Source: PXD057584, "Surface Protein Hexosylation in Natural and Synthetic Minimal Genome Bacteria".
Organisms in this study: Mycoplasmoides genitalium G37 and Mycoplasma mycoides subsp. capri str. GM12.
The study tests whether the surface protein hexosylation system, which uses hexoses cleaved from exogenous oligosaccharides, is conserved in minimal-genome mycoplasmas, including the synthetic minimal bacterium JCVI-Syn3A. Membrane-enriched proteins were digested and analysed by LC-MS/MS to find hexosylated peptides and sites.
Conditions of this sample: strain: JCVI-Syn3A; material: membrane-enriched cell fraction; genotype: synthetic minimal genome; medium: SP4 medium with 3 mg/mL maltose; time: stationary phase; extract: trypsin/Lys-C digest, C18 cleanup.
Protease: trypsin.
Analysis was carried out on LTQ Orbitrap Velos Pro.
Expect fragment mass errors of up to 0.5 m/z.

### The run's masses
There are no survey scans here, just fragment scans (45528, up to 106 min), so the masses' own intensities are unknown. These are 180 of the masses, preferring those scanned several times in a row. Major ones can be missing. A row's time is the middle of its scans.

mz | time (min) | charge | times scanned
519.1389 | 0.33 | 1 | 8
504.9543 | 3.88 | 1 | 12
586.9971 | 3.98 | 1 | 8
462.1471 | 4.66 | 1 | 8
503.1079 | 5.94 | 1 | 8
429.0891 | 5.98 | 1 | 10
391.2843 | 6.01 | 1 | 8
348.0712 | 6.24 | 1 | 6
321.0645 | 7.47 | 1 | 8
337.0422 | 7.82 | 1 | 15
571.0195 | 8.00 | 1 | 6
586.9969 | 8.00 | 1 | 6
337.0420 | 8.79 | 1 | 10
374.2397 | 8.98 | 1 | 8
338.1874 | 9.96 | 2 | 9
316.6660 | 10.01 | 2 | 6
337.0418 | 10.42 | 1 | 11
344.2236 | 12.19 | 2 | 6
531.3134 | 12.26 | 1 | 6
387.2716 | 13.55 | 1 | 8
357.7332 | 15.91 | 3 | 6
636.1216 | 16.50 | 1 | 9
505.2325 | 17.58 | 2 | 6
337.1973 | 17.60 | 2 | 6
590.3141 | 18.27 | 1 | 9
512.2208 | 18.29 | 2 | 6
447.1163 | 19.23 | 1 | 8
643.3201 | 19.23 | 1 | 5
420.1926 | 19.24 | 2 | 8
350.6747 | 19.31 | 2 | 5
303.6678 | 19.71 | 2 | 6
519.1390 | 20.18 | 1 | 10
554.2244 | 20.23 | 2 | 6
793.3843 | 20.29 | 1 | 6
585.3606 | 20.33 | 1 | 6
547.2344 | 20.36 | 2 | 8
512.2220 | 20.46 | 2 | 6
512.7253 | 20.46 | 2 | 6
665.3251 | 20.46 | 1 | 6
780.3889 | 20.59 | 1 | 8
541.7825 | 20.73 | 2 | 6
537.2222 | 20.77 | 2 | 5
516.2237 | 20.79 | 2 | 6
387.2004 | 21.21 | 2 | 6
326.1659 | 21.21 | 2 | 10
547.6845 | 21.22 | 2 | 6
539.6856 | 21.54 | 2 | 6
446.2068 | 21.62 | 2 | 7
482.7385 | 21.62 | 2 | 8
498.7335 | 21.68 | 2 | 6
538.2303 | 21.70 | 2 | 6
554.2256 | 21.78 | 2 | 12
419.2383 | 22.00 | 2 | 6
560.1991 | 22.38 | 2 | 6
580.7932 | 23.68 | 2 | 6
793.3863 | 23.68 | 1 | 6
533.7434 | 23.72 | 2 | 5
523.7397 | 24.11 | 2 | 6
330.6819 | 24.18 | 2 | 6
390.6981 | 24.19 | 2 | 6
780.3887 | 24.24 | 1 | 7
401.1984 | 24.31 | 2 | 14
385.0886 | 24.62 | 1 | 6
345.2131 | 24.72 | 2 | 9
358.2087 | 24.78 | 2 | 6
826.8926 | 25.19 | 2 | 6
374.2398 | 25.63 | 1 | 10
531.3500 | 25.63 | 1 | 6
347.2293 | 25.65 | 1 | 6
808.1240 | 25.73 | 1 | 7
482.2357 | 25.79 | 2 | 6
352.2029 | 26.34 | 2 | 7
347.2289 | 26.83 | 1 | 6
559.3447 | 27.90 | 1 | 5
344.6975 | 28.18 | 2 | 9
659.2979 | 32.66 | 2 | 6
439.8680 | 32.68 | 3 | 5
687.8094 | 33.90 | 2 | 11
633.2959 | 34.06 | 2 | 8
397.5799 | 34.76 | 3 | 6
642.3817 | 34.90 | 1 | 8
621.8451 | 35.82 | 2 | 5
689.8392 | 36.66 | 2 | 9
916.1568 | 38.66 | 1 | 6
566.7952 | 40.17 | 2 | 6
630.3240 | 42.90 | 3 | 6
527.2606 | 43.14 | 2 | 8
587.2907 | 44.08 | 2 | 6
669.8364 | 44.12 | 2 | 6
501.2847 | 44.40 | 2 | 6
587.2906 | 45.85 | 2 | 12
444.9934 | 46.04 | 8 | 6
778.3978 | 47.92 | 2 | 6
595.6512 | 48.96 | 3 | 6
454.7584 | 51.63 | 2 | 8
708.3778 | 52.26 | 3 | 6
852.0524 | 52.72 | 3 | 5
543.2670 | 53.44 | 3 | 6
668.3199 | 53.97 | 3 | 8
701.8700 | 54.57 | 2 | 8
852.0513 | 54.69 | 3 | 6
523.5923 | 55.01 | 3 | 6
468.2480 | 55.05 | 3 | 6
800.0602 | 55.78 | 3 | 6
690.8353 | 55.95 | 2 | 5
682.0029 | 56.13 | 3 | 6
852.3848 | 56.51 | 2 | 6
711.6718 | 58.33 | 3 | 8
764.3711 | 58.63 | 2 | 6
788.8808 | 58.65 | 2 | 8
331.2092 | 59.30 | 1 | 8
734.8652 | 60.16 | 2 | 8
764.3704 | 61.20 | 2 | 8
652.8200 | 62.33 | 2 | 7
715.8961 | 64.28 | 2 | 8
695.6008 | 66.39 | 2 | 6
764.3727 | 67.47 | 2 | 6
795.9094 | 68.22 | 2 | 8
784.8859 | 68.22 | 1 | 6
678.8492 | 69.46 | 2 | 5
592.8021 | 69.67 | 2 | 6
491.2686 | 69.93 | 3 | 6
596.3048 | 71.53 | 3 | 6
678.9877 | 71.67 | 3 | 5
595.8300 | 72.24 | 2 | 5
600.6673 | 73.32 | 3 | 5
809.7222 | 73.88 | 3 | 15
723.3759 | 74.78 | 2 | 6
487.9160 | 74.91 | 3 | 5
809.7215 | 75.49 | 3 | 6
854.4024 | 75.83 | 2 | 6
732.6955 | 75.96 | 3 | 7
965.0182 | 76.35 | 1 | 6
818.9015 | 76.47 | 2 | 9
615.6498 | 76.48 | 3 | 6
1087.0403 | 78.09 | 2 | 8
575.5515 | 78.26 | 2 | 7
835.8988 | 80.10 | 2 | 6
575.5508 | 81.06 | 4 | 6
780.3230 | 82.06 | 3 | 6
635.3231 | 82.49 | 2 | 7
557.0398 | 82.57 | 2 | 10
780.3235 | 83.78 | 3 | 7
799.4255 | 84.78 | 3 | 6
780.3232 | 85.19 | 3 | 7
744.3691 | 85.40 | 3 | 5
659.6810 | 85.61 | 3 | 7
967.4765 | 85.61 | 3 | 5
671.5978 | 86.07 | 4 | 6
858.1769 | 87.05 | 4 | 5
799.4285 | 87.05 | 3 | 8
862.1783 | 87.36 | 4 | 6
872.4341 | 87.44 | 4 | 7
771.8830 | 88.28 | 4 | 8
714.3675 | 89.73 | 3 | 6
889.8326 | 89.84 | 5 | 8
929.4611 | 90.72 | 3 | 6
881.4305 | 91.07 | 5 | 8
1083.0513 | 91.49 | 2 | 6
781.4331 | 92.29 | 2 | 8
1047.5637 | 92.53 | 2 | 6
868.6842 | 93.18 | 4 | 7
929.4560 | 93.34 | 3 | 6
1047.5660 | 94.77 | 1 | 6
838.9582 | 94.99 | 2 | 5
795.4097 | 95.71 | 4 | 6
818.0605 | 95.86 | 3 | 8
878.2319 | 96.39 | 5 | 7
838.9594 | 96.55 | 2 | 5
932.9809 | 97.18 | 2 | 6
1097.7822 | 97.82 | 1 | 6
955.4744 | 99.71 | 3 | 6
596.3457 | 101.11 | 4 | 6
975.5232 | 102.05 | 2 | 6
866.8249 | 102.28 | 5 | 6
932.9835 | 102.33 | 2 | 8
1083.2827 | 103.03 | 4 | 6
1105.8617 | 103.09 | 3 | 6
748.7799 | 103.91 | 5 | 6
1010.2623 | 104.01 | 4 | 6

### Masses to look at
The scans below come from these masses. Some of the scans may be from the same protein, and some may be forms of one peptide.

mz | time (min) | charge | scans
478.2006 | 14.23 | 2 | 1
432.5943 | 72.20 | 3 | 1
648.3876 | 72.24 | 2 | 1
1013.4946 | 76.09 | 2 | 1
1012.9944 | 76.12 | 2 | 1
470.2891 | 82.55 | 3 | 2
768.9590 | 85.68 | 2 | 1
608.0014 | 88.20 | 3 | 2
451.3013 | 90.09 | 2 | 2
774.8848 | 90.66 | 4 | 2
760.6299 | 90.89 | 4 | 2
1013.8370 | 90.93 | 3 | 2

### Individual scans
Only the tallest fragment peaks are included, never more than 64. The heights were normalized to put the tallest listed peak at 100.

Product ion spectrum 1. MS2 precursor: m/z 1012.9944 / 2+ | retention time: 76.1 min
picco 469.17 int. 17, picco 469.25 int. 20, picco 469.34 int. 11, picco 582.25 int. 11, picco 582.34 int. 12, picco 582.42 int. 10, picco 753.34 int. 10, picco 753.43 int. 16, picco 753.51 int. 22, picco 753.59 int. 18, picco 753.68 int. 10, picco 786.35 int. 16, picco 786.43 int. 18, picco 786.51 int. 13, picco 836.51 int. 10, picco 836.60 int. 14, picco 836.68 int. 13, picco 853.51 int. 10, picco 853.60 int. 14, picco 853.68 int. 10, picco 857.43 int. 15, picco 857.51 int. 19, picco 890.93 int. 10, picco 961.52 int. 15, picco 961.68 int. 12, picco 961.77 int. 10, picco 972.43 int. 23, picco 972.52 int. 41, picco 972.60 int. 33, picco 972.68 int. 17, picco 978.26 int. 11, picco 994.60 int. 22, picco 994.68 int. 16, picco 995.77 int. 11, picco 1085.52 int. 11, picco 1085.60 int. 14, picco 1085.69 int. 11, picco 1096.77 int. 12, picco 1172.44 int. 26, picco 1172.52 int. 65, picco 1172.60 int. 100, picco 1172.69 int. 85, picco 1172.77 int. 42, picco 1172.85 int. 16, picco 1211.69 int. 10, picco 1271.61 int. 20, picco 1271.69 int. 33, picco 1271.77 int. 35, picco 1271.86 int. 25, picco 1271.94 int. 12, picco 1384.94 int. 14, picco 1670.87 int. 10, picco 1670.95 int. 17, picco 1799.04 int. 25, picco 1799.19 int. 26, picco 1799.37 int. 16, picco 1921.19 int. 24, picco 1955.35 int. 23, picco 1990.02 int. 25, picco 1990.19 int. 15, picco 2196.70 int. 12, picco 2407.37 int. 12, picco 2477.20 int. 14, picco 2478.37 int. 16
Top candidate: ILQNGDIVSIDAGC(cam)MYQK - 90%
Source protein: Methionine aminopeptidase (map, A0AAE2EIU4, Mycoplasma mycoides)
Peak identities: 786.43 -> y6, 857.51 -> y7, 972.52 -> y8, 1085.60 -> y9, 1172.60 -> y10, 1271.77 -> y11, 1384.94 -> y12, 1670.95 -> y15, 1799.04 -> y16, 469.25 -> b4, 853.60 -> b8, 836.60 -> b8-NH3

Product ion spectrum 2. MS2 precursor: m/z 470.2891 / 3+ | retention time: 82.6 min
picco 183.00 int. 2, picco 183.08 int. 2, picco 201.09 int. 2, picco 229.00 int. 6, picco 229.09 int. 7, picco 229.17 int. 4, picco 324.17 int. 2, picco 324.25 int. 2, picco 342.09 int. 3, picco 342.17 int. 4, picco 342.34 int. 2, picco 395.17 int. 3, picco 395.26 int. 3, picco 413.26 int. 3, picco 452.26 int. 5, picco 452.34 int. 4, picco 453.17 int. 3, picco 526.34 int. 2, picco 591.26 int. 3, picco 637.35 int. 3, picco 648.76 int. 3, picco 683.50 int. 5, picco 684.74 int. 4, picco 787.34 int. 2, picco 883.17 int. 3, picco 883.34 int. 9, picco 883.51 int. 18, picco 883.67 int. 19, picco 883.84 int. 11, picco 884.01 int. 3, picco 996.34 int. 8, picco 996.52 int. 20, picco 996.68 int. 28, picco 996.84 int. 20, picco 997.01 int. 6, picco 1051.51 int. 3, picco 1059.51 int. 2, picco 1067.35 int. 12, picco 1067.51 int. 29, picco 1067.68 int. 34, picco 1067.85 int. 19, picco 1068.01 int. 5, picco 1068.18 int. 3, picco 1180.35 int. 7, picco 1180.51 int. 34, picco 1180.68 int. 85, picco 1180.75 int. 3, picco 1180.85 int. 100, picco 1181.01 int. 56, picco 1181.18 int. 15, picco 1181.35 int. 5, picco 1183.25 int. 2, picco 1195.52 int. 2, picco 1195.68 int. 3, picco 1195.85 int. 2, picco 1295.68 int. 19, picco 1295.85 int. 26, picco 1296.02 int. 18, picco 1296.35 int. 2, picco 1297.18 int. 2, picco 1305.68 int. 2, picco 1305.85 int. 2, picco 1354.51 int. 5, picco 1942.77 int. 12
Top candidate: LDLAIAELKPGIR - 80%
Source protein: Methionine aminopeptidase (map, A0AAE2EIU4, Mycoplasma mycoides), if the peptide is right
Peak identities: 683.50 -> y6, 883.67 -> y8, 996.68 -> y9, 1067.68 -> y10, 1180.85 -> y11, 591.26 -> y11++, 1295.85 -> y12, 648.76 -> y12++, 229.09 -> b2, 413.26 -> b4, 526.34 -> b5, 324.25 -> b3-H2O, 395.26 -> b4-H2O, 201.09 -> a2

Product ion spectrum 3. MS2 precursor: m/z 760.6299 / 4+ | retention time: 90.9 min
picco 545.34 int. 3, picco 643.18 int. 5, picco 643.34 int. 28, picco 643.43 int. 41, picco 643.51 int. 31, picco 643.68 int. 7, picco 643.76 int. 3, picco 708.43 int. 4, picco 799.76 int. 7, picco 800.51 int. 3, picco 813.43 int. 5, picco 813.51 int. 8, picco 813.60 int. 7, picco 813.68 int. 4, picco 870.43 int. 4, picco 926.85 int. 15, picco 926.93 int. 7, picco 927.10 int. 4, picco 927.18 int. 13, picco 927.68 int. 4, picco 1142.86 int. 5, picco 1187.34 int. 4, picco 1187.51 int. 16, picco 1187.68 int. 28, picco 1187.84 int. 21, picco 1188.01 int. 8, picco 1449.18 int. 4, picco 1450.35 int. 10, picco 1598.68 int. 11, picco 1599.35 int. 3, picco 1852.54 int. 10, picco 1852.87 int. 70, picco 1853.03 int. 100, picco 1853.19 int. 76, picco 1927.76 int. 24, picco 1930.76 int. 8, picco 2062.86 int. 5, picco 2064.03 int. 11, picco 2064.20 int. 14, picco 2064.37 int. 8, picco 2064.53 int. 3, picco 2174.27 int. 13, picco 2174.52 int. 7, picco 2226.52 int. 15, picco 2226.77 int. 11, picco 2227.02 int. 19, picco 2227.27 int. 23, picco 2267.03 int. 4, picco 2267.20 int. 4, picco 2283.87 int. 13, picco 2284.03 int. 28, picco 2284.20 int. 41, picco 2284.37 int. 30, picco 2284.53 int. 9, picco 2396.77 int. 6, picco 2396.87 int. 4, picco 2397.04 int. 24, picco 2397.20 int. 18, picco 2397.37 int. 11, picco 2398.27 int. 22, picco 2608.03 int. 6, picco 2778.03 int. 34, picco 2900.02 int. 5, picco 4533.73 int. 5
Top candidate: DYTGHGIGLALHEDPYIPNYGIPNTGVR - 90%
Source protein: Methionine aminopeptidase (map, A0AAE2EIU4, Mycoplasma mycoides)
Peak identities: 643.43 -> y6, 813.51 -> y8, 1187.68 -> y11, 1853.03 -> b17, 926.85 -> b17++, 2064.20 -> b19, 2227.27 -> b20, 2284.20 -> b21, 1142.86 -> b21++, 2397.04 -> b22, 799.76 -> b22+++, 2267.20 -> b21-NH3

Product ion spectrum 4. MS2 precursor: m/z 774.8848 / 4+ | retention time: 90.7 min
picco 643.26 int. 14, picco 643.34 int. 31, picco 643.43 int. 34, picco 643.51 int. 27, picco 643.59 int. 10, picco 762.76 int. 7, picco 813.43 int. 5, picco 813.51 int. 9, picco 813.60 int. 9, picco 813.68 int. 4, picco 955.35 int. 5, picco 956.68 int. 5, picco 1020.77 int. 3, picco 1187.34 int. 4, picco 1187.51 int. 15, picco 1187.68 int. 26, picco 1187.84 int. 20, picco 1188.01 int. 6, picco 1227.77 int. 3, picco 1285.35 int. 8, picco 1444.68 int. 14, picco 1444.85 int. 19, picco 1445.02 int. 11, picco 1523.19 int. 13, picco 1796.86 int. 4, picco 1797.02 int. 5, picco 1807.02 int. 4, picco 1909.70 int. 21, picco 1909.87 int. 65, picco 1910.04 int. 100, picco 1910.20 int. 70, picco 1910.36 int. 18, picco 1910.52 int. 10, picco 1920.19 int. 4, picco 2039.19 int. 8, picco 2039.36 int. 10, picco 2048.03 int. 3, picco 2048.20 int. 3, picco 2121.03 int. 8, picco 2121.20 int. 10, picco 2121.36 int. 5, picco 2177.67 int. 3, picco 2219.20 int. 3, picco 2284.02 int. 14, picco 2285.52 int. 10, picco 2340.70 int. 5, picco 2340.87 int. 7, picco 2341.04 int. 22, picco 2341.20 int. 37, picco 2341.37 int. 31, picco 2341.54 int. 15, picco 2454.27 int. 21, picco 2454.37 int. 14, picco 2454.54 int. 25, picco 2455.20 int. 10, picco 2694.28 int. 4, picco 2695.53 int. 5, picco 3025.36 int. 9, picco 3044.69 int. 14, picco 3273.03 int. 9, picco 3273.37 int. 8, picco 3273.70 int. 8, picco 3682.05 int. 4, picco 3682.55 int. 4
Top candidate: (cam)-DYTGHGIGLALHEDPYIPNYGIPNTGVR - 30%
Source protein: Methionine aminopeptidase (map, A0AAE2EIU4, Mycoplasma mycoides), if the peptide is right
Peak identities: 643.43 -> y6, 813.51 -> y8, 1187.68 -> y11, 1797.02 -> b16, 1910.04 -> b17, 955.35 -> b17++, 2121.20 -> b19, 2284.02 -> b20, 2341.20 -> b21, 2454.54 -> b22, 1227.77 -> b22++

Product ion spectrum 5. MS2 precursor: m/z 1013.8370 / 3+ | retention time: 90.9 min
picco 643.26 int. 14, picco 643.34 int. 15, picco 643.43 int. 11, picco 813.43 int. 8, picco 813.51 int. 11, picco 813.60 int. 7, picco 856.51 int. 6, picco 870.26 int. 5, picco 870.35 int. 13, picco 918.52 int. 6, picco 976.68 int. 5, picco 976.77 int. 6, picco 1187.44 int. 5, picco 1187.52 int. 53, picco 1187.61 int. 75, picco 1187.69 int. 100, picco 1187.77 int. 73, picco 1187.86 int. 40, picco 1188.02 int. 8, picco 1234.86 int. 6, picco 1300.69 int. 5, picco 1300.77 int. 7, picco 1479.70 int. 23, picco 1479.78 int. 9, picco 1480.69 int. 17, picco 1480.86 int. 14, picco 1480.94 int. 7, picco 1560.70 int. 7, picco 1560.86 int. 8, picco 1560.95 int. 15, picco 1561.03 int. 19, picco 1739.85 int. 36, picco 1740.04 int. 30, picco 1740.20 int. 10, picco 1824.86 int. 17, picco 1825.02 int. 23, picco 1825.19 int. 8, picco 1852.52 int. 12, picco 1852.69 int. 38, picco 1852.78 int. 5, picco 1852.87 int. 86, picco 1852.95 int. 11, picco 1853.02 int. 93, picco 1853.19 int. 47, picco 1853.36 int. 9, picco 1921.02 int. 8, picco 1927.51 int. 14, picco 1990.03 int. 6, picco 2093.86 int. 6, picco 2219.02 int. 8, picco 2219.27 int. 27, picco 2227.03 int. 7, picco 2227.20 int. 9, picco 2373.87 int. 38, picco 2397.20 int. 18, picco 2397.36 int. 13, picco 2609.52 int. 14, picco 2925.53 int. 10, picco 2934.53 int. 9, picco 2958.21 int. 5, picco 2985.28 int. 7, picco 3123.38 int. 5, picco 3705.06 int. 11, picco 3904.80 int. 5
Same neutral mass as scan 3, in a different charge state and at about the same time. Recurring here: that scan's b17, b20, b22, y6, y8 and y11.
Top candidate: DYTGHGIGLALHEDPYIPNYGIPNTGVR - 60%
Source protein: Methionine aminopeptidase (map, A0AAE2EIU4, Mycoplasma mycoides), if the peptide is right
Peak identities: 643.34 -> y6, 813.51 -> y8, 976.77 -> y9, 1187.69 -> y11, 1300.77 -> y12, 1561.03 -> y14, 1479.70 -> b14, 1739.85 -> b16, 1853.02 -> b17, 2227.20 -> b20, 2397.20 -> b22, 1825.02 -> a17, 870.35 -> b16++ or b24+++

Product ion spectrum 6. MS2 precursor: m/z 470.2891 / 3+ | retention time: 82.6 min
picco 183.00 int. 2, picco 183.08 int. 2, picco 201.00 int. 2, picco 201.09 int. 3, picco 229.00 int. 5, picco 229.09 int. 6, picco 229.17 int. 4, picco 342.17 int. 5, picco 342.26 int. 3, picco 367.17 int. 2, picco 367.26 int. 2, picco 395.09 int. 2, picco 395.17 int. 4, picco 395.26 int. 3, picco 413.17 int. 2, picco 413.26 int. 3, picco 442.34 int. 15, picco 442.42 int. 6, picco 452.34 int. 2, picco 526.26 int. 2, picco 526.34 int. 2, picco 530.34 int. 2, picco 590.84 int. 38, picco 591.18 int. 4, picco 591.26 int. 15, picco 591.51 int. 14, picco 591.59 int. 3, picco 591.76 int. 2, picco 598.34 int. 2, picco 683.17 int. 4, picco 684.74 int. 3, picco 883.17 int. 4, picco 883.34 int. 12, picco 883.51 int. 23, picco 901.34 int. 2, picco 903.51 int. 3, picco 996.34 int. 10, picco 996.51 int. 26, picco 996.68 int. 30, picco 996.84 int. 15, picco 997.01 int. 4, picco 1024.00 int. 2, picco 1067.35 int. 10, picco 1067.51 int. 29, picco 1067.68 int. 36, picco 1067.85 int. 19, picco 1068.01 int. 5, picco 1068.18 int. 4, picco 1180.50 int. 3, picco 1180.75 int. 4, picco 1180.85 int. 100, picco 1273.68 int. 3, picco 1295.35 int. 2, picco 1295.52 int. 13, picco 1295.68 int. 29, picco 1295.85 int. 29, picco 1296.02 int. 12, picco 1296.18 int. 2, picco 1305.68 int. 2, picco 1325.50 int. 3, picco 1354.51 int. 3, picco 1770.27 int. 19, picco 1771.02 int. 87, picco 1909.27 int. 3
Top candidate: LDLAIAELKPGIR - 99%
Source protein: Methionine aminopeptidase (map, A0AAE2EIU4, Mycoplasma mycoides)
Peak identities: 883.51 -> y8, 996.68 -> y9, 1067.68 -> y10, 1180.85 -> y11, 590.84 -> y11++, 1295.85 -> y12, 229.09 -> b2, 413.26 -> b4, 526.34 -> b5, 395.17 -> b4-H2O, 201.09 -> a2, 442.34 -> y4 or y8++

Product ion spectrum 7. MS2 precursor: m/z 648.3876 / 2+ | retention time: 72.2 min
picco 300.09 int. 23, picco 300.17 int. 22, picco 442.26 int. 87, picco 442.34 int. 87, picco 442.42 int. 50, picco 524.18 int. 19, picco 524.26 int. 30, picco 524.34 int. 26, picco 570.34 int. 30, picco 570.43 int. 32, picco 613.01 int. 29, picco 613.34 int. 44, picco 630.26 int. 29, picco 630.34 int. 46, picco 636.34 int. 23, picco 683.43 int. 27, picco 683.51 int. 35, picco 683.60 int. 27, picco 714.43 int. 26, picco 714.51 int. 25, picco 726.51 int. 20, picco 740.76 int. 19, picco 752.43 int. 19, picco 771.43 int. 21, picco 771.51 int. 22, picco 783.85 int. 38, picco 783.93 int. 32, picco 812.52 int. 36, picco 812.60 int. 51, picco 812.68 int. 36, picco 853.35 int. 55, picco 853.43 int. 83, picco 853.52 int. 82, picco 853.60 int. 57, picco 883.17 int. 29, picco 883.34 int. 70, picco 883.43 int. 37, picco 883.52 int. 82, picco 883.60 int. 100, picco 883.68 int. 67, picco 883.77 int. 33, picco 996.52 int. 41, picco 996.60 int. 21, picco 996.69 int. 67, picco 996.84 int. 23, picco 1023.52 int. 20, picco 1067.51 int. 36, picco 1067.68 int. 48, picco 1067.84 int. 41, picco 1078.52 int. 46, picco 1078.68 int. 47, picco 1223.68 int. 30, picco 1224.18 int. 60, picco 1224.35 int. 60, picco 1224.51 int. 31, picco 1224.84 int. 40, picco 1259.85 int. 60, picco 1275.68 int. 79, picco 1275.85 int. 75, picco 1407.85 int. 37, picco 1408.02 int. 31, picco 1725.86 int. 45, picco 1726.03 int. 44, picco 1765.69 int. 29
Relative to scan 6, this peptide measures about 113.08 Da lighter. Recurring here: scan 6's y8, y9 and y10. Shifted by that mass: that scan's b4 to 300.09 (b3 here).
Top candidate: DLAIAELKPGIR - 90%
Source protein: Methionine aminopeptidase (map, A0AAE2EIU4, Mycoplasma mycoides)
Peak identities: 442.26 -> y4, 570.43 -> y5, 683.51 -> y6, 812.60 -> y7, 883.60 -> y8, 996.69 -> y9, 1067.68 -> y10, 300.09 -> b3, 613.34 -> b6, 726.51 -> b7

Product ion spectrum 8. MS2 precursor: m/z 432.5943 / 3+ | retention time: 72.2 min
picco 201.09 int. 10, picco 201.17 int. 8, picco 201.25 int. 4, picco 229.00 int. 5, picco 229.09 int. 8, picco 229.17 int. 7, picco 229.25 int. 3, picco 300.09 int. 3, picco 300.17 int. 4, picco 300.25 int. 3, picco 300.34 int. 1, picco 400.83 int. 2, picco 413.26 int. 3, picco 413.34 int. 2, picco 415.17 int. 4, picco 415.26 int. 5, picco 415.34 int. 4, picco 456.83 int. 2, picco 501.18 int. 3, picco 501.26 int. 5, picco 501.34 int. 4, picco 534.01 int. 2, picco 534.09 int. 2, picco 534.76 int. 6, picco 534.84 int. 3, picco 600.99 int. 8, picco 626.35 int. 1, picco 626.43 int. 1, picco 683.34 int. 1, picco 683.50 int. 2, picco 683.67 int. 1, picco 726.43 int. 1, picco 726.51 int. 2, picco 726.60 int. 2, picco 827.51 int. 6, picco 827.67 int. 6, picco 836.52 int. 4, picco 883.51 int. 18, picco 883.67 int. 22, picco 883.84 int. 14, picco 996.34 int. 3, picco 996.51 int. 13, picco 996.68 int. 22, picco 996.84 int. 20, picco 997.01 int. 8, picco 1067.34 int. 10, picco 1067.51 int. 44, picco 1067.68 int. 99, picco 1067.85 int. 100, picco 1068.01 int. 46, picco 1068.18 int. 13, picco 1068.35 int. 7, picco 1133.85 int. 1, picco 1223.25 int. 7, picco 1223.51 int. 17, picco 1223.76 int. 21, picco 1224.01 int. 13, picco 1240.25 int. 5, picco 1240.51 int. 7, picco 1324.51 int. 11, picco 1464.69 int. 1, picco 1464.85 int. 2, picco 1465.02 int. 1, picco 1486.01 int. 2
Top candidate: none found

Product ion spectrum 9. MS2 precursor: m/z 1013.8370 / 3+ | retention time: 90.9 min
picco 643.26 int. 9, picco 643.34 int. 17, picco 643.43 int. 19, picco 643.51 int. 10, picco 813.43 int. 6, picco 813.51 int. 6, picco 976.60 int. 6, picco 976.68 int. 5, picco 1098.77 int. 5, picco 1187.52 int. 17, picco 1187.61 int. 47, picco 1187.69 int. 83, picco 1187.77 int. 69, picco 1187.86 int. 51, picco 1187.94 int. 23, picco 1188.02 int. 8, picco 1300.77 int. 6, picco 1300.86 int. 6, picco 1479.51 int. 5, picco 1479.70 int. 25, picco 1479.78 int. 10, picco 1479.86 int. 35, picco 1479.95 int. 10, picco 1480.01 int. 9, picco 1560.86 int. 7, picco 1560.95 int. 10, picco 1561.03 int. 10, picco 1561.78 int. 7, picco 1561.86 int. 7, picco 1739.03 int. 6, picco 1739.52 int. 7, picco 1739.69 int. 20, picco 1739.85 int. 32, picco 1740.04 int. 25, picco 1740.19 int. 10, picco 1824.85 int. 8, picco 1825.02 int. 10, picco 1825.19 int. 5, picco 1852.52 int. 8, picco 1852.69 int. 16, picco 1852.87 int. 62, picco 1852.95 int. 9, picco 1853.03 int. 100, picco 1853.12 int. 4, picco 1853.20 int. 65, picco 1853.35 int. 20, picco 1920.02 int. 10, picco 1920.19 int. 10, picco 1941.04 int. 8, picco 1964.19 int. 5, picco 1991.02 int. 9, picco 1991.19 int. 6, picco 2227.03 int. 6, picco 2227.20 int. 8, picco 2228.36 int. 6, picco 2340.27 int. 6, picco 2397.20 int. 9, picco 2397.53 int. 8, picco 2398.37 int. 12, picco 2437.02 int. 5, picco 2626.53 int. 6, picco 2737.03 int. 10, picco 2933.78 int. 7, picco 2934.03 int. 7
Same neutral mass as scan 3, at another charge and at about the same time. Recurring here: scan 3's b17, b20, b22, y6, y8 and y11.
Top candidate: DYTGHGIGLALHEDPYIPNYGIPNTGVR - 90%
Source protein: Methionine aminopeptidase (map, A0AAE2EIU4, Mycoplasma mycoides)
Peak identities: 643.43 -> y6, 813.51 -> y8, 976.60 -> y9, 1187.69 -> y11, 1300.86 -> y12, 1560.95 -> y14, 1098.77 -> b11, 1479.86 -> b14, 1739.85 -> b16, 1853.03 -> b17, 2227.20 -> b20, 2397.20 -> b22, 1825.02 -> a17, 2228.36 -> b20 13C

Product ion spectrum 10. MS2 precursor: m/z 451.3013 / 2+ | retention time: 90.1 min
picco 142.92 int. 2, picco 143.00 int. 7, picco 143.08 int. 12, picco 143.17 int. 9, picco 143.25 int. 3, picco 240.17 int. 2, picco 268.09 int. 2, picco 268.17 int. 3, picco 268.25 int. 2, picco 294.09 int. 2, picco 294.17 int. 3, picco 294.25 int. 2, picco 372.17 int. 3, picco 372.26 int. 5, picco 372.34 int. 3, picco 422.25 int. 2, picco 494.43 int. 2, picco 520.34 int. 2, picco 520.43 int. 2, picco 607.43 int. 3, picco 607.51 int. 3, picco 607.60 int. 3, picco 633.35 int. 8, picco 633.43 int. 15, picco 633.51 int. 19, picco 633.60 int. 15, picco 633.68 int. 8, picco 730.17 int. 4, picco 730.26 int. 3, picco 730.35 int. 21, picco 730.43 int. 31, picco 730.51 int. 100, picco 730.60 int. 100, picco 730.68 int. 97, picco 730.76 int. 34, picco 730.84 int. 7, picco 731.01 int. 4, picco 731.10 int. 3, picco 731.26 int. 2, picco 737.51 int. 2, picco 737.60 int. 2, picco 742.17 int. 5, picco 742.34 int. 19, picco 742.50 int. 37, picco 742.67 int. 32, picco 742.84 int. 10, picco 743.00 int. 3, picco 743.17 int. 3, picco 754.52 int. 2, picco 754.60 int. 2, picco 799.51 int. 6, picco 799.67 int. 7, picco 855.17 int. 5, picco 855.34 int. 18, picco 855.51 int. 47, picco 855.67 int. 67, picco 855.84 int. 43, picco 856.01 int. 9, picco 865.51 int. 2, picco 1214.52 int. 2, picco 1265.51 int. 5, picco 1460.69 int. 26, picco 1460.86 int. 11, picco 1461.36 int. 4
Top candidate: unknown

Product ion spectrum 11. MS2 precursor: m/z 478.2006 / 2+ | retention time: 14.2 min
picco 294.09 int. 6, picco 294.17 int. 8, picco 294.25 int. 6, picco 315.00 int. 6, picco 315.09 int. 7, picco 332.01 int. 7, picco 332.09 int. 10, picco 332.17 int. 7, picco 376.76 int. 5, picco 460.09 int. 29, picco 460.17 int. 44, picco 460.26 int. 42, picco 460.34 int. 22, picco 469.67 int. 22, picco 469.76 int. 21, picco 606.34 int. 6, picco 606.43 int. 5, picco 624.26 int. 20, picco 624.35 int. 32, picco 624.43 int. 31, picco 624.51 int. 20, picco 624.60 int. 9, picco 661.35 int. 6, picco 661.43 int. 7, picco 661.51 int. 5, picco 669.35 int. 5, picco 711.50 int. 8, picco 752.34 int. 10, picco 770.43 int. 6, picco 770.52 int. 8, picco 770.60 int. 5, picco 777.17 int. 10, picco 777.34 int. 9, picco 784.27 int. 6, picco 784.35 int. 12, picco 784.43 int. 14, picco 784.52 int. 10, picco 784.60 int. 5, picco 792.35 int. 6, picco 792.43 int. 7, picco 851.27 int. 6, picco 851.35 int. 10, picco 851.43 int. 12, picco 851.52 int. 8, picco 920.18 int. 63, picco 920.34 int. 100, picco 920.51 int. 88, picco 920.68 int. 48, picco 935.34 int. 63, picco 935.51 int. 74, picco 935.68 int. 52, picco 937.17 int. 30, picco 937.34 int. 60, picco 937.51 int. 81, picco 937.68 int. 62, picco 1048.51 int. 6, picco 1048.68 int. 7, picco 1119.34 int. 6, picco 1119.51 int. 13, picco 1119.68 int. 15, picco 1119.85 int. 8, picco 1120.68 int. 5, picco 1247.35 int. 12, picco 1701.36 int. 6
Top candidate: NGC(cam)ESNFK - 45%
Source protein: Methionine aminopeptidase (map, A0AAE2EIU4, Mycoplasma mycoides), if the peptide is right
Peak identities: 294.17 -> y2, 624.35 -> y5, 784.43 -> y6, 332.09 -> b3, 606.34 -> y5-H2O, 315.09 -> b3-NH3, 792.43 -> b7-NH3

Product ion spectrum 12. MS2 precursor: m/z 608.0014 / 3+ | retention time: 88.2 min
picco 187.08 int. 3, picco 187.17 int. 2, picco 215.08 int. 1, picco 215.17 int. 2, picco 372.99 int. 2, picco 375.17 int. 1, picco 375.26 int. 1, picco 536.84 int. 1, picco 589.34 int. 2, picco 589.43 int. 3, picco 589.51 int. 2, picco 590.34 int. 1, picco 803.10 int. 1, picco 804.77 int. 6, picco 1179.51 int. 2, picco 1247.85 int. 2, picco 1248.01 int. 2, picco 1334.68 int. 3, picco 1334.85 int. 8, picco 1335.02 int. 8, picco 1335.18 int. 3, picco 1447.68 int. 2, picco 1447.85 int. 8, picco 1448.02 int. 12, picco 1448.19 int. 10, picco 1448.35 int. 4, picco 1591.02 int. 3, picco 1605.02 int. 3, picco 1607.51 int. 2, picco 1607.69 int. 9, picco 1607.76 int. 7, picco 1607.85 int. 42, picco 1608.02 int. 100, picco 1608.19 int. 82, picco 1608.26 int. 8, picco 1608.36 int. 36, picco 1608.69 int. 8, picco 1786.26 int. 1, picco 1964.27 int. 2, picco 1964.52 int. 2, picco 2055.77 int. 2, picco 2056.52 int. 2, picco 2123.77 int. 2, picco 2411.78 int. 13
Top candidate: TIC(cam)ISINDQLIHGIPK - 90%
Source protein: Methionine aminopeptidase (map, A0AAE2EIU4, Mycoplasma mycoides)
Peak identities: 1247.85 -> y11, 1335.02 -> y12, 1448.02 -> y13, 1608.02 -> y14, 804.77 -> y14++, 215.17 -> b2, 375.26 -> b3, 1591.02 -> y14-NH3, 187.08 -> a2

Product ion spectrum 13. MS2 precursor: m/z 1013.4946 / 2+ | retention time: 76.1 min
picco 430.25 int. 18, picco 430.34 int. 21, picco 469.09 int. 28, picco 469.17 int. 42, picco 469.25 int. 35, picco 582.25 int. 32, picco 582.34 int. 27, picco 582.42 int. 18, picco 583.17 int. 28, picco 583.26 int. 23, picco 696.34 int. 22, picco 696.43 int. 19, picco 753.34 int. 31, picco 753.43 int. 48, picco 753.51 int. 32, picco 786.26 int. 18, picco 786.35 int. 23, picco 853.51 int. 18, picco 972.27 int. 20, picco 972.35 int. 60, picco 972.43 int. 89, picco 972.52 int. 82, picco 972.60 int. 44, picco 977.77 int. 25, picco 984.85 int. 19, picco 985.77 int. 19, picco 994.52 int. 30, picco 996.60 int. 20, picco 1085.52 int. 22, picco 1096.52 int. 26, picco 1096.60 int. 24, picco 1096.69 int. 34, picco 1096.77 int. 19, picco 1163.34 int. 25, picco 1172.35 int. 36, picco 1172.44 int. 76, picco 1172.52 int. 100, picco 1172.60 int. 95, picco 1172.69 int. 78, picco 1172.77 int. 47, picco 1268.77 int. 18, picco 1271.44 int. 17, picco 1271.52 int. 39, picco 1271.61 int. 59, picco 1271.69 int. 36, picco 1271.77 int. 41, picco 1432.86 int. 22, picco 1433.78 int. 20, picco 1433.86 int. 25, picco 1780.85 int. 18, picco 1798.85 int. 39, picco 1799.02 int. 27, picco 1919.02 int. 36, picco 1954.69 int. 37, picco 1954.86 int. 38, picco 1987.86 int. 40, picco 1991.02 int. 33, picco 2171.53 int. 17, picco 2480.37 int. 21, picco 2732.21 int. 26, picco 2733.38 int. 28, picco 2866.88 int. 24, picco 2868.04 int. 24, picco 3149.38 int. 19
Top candidate: ILQNGDIVSIDAGC(cam)MYQK with an M+1 precursor - 90%
Source protein: Methionine aminopeptidase (map, A0AAE2EIU4, Mycoplasma mycoides)
Peak identities: 786.35 -> y6, 972.43 -> y8, 1085.52 -> y9, 1172.52 -> y10, 1271.61 -> y11, 1798.85 -> y16, 469.17 -> b4, 853.51 -> b8, 1780.85 -> y16-H2O, 1268.77 -> a13

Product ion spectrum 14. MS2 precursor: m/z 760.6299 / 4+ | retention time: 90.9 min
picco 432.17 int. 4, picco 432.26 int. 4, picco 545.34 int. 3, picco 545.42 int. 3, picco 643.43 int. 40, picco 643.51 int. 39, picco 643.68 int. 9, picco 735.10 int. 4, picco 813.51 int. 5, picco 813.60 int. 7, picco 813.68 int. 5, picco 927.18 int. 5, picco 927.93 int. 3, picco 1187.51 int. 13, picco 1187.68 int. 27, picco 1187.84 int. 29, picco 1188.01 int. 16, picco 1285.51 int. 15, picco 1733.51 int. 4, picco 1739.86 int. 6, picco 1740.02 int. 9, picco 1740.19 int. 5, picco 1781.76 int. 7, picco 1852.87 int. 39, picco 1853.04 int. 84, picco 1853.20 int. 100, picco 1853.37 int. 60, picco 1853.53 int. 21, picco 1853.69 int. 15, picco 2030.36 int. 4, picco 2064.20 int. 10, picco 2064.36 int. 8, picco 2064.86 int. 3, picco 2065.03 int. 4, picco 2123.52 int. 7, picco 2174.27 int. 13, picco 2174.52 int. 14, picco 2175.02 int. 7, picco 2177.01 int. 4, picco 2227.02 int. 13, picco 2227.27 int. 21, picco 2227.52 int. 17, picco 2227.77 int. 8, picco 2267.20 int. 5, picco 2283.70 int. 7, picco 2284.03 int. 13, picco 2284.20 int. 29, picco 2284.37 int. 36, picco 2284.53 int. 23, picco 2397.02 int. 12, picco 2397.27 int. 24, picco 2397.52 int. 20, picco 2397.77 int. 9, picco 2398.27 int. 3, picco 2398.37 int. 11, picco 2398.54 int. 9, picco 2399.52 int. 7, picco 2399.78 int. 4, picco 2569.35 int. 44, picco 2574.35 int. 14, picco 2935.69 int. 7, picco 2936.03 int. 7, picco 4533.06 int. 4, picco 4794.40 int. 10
Same precursor as scan 3 and at about the same time. The peaks in common include that scan's b17++, b19, b20, b21, b22, y6, y8 and y11.
Top candidate: DYTGHGIGLALHEDPYIPNYGIPNTGVR - 90%
Source protein: Methionine aminopeptidase (map, A0AAE2EIU4, Mycoplasma mycoides)
Peak identities: 432.26 -> y4, 643.43 -> y6, 813.60 -> y8, 1187.84 -> y11, 1740.02 -> b16, 1853.20 -> b17, 927.18 -> b17++, 2064.20 -> b19, 2227.27 -> b20, 2284.37 -> b21, 2397.27 -> b22, 2267.20 -> b21-NH3

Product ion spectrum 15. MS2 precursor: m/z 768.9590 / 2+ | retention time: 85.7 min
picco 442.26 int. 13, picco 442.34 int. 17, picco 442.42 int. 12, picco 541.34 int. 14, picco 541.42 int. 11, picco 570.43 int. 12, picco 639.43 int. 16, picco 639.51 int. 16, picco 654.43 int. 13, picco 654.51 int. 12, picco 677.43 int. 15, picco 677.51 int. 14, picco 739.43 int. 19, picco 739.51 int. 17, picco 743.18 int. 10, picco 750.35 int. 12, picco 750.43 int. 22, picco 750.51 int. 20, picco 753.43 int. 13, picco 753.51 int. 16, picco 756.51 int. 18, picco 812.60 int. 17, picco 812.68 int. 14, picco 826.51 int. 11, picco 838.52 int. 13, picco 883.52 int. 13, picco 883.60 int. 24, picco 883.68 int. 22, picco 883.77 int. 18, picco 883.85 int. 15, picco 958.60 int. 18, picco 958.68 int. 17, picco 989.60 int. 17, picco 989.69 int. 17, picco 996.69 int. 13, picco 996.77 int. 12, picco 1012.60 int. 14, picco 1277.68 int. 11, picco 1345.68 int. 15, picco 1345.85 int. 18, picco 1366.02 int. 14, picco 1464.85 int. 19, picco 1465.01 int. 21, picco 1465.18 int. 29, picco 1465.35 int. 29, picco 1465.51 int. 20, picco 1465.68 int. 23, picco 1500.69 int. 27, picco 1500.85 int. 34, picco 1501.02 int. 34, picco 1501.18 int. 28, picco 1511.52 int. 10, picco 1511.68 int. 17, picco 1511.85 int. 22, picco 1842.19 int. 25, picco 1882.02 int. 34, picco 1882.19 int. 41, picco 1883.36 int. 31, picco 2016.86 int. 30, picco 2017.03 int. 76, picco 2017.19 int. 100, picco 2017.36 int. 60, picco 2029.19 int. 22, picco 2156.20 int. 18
Top candidate: (cam)-ALDLAIAELKPGIR - 30%
Source protein: Methionine aminopeptidase (map, A0AAE2EIU4, Mycoplasma mycoides), if the peptide is right
Peak identities: 570.43 -> y5, 812.60 -> y7, 883.60 -> y8, 996.69 -> y9, 541.34 -> b5, 654.43 -> b6, 1277.68 -> y12-H2O, 639.51 -> y12-H2O++, 1345.85 -> b13-NH3, 826.51 -> a8, 442.26 -> y4 or a4

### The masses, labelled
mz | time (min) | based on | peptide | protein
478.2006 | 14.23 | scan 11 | NGC(cam)ESNFK (only a guess) | map, if the peptide is right
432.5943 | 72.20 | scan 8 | unlabelled | -
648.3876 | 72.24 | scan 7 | DLAIAELKPGIR | map
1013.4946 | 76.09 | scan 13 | ILQNGDIVSIDAGC(cam)MYQK with an M+1 precursor | map
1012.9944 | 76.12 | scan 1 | ILQNGDIVSIDAGC(cam)MYQK | map
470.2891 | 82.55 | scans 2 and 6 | LDLAIAELKPGIR | map
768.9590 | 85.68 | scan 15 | (cam)-ALDLAIAELKPGIR (only a guess) | map, if the peptide is right
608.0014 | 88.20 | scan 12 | TIC(cam)ISINDQLIHGIPK | map
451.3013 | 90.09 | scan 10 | unlabelled | -
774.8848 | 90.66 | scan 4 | (cam)-DYTGHGIGLALHEDPYIPNYGIPNTGVR (only a guess) | map, if the peptide is right
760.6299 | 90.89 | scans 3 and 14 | DYTGHGIGLALHEDPYIPNYGIPNTGVR | map
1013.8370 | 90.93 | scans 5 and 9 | DYTGHGIGLALHEDPYIPNYGIPNTGVR | map

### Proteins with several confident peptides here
- Scans 1, 3, 6, 7, 9, 12, 13 and 14: 5 peptides of Methionine aminopeptidase (map, A0AAE2EIU4, Mycoplasma mycoides). These scans cover residues 66-81, 84-101, 131-143 and 165-192 of its 251 residues. Scans 2, 4, 5, 11 and 15 may belong here too.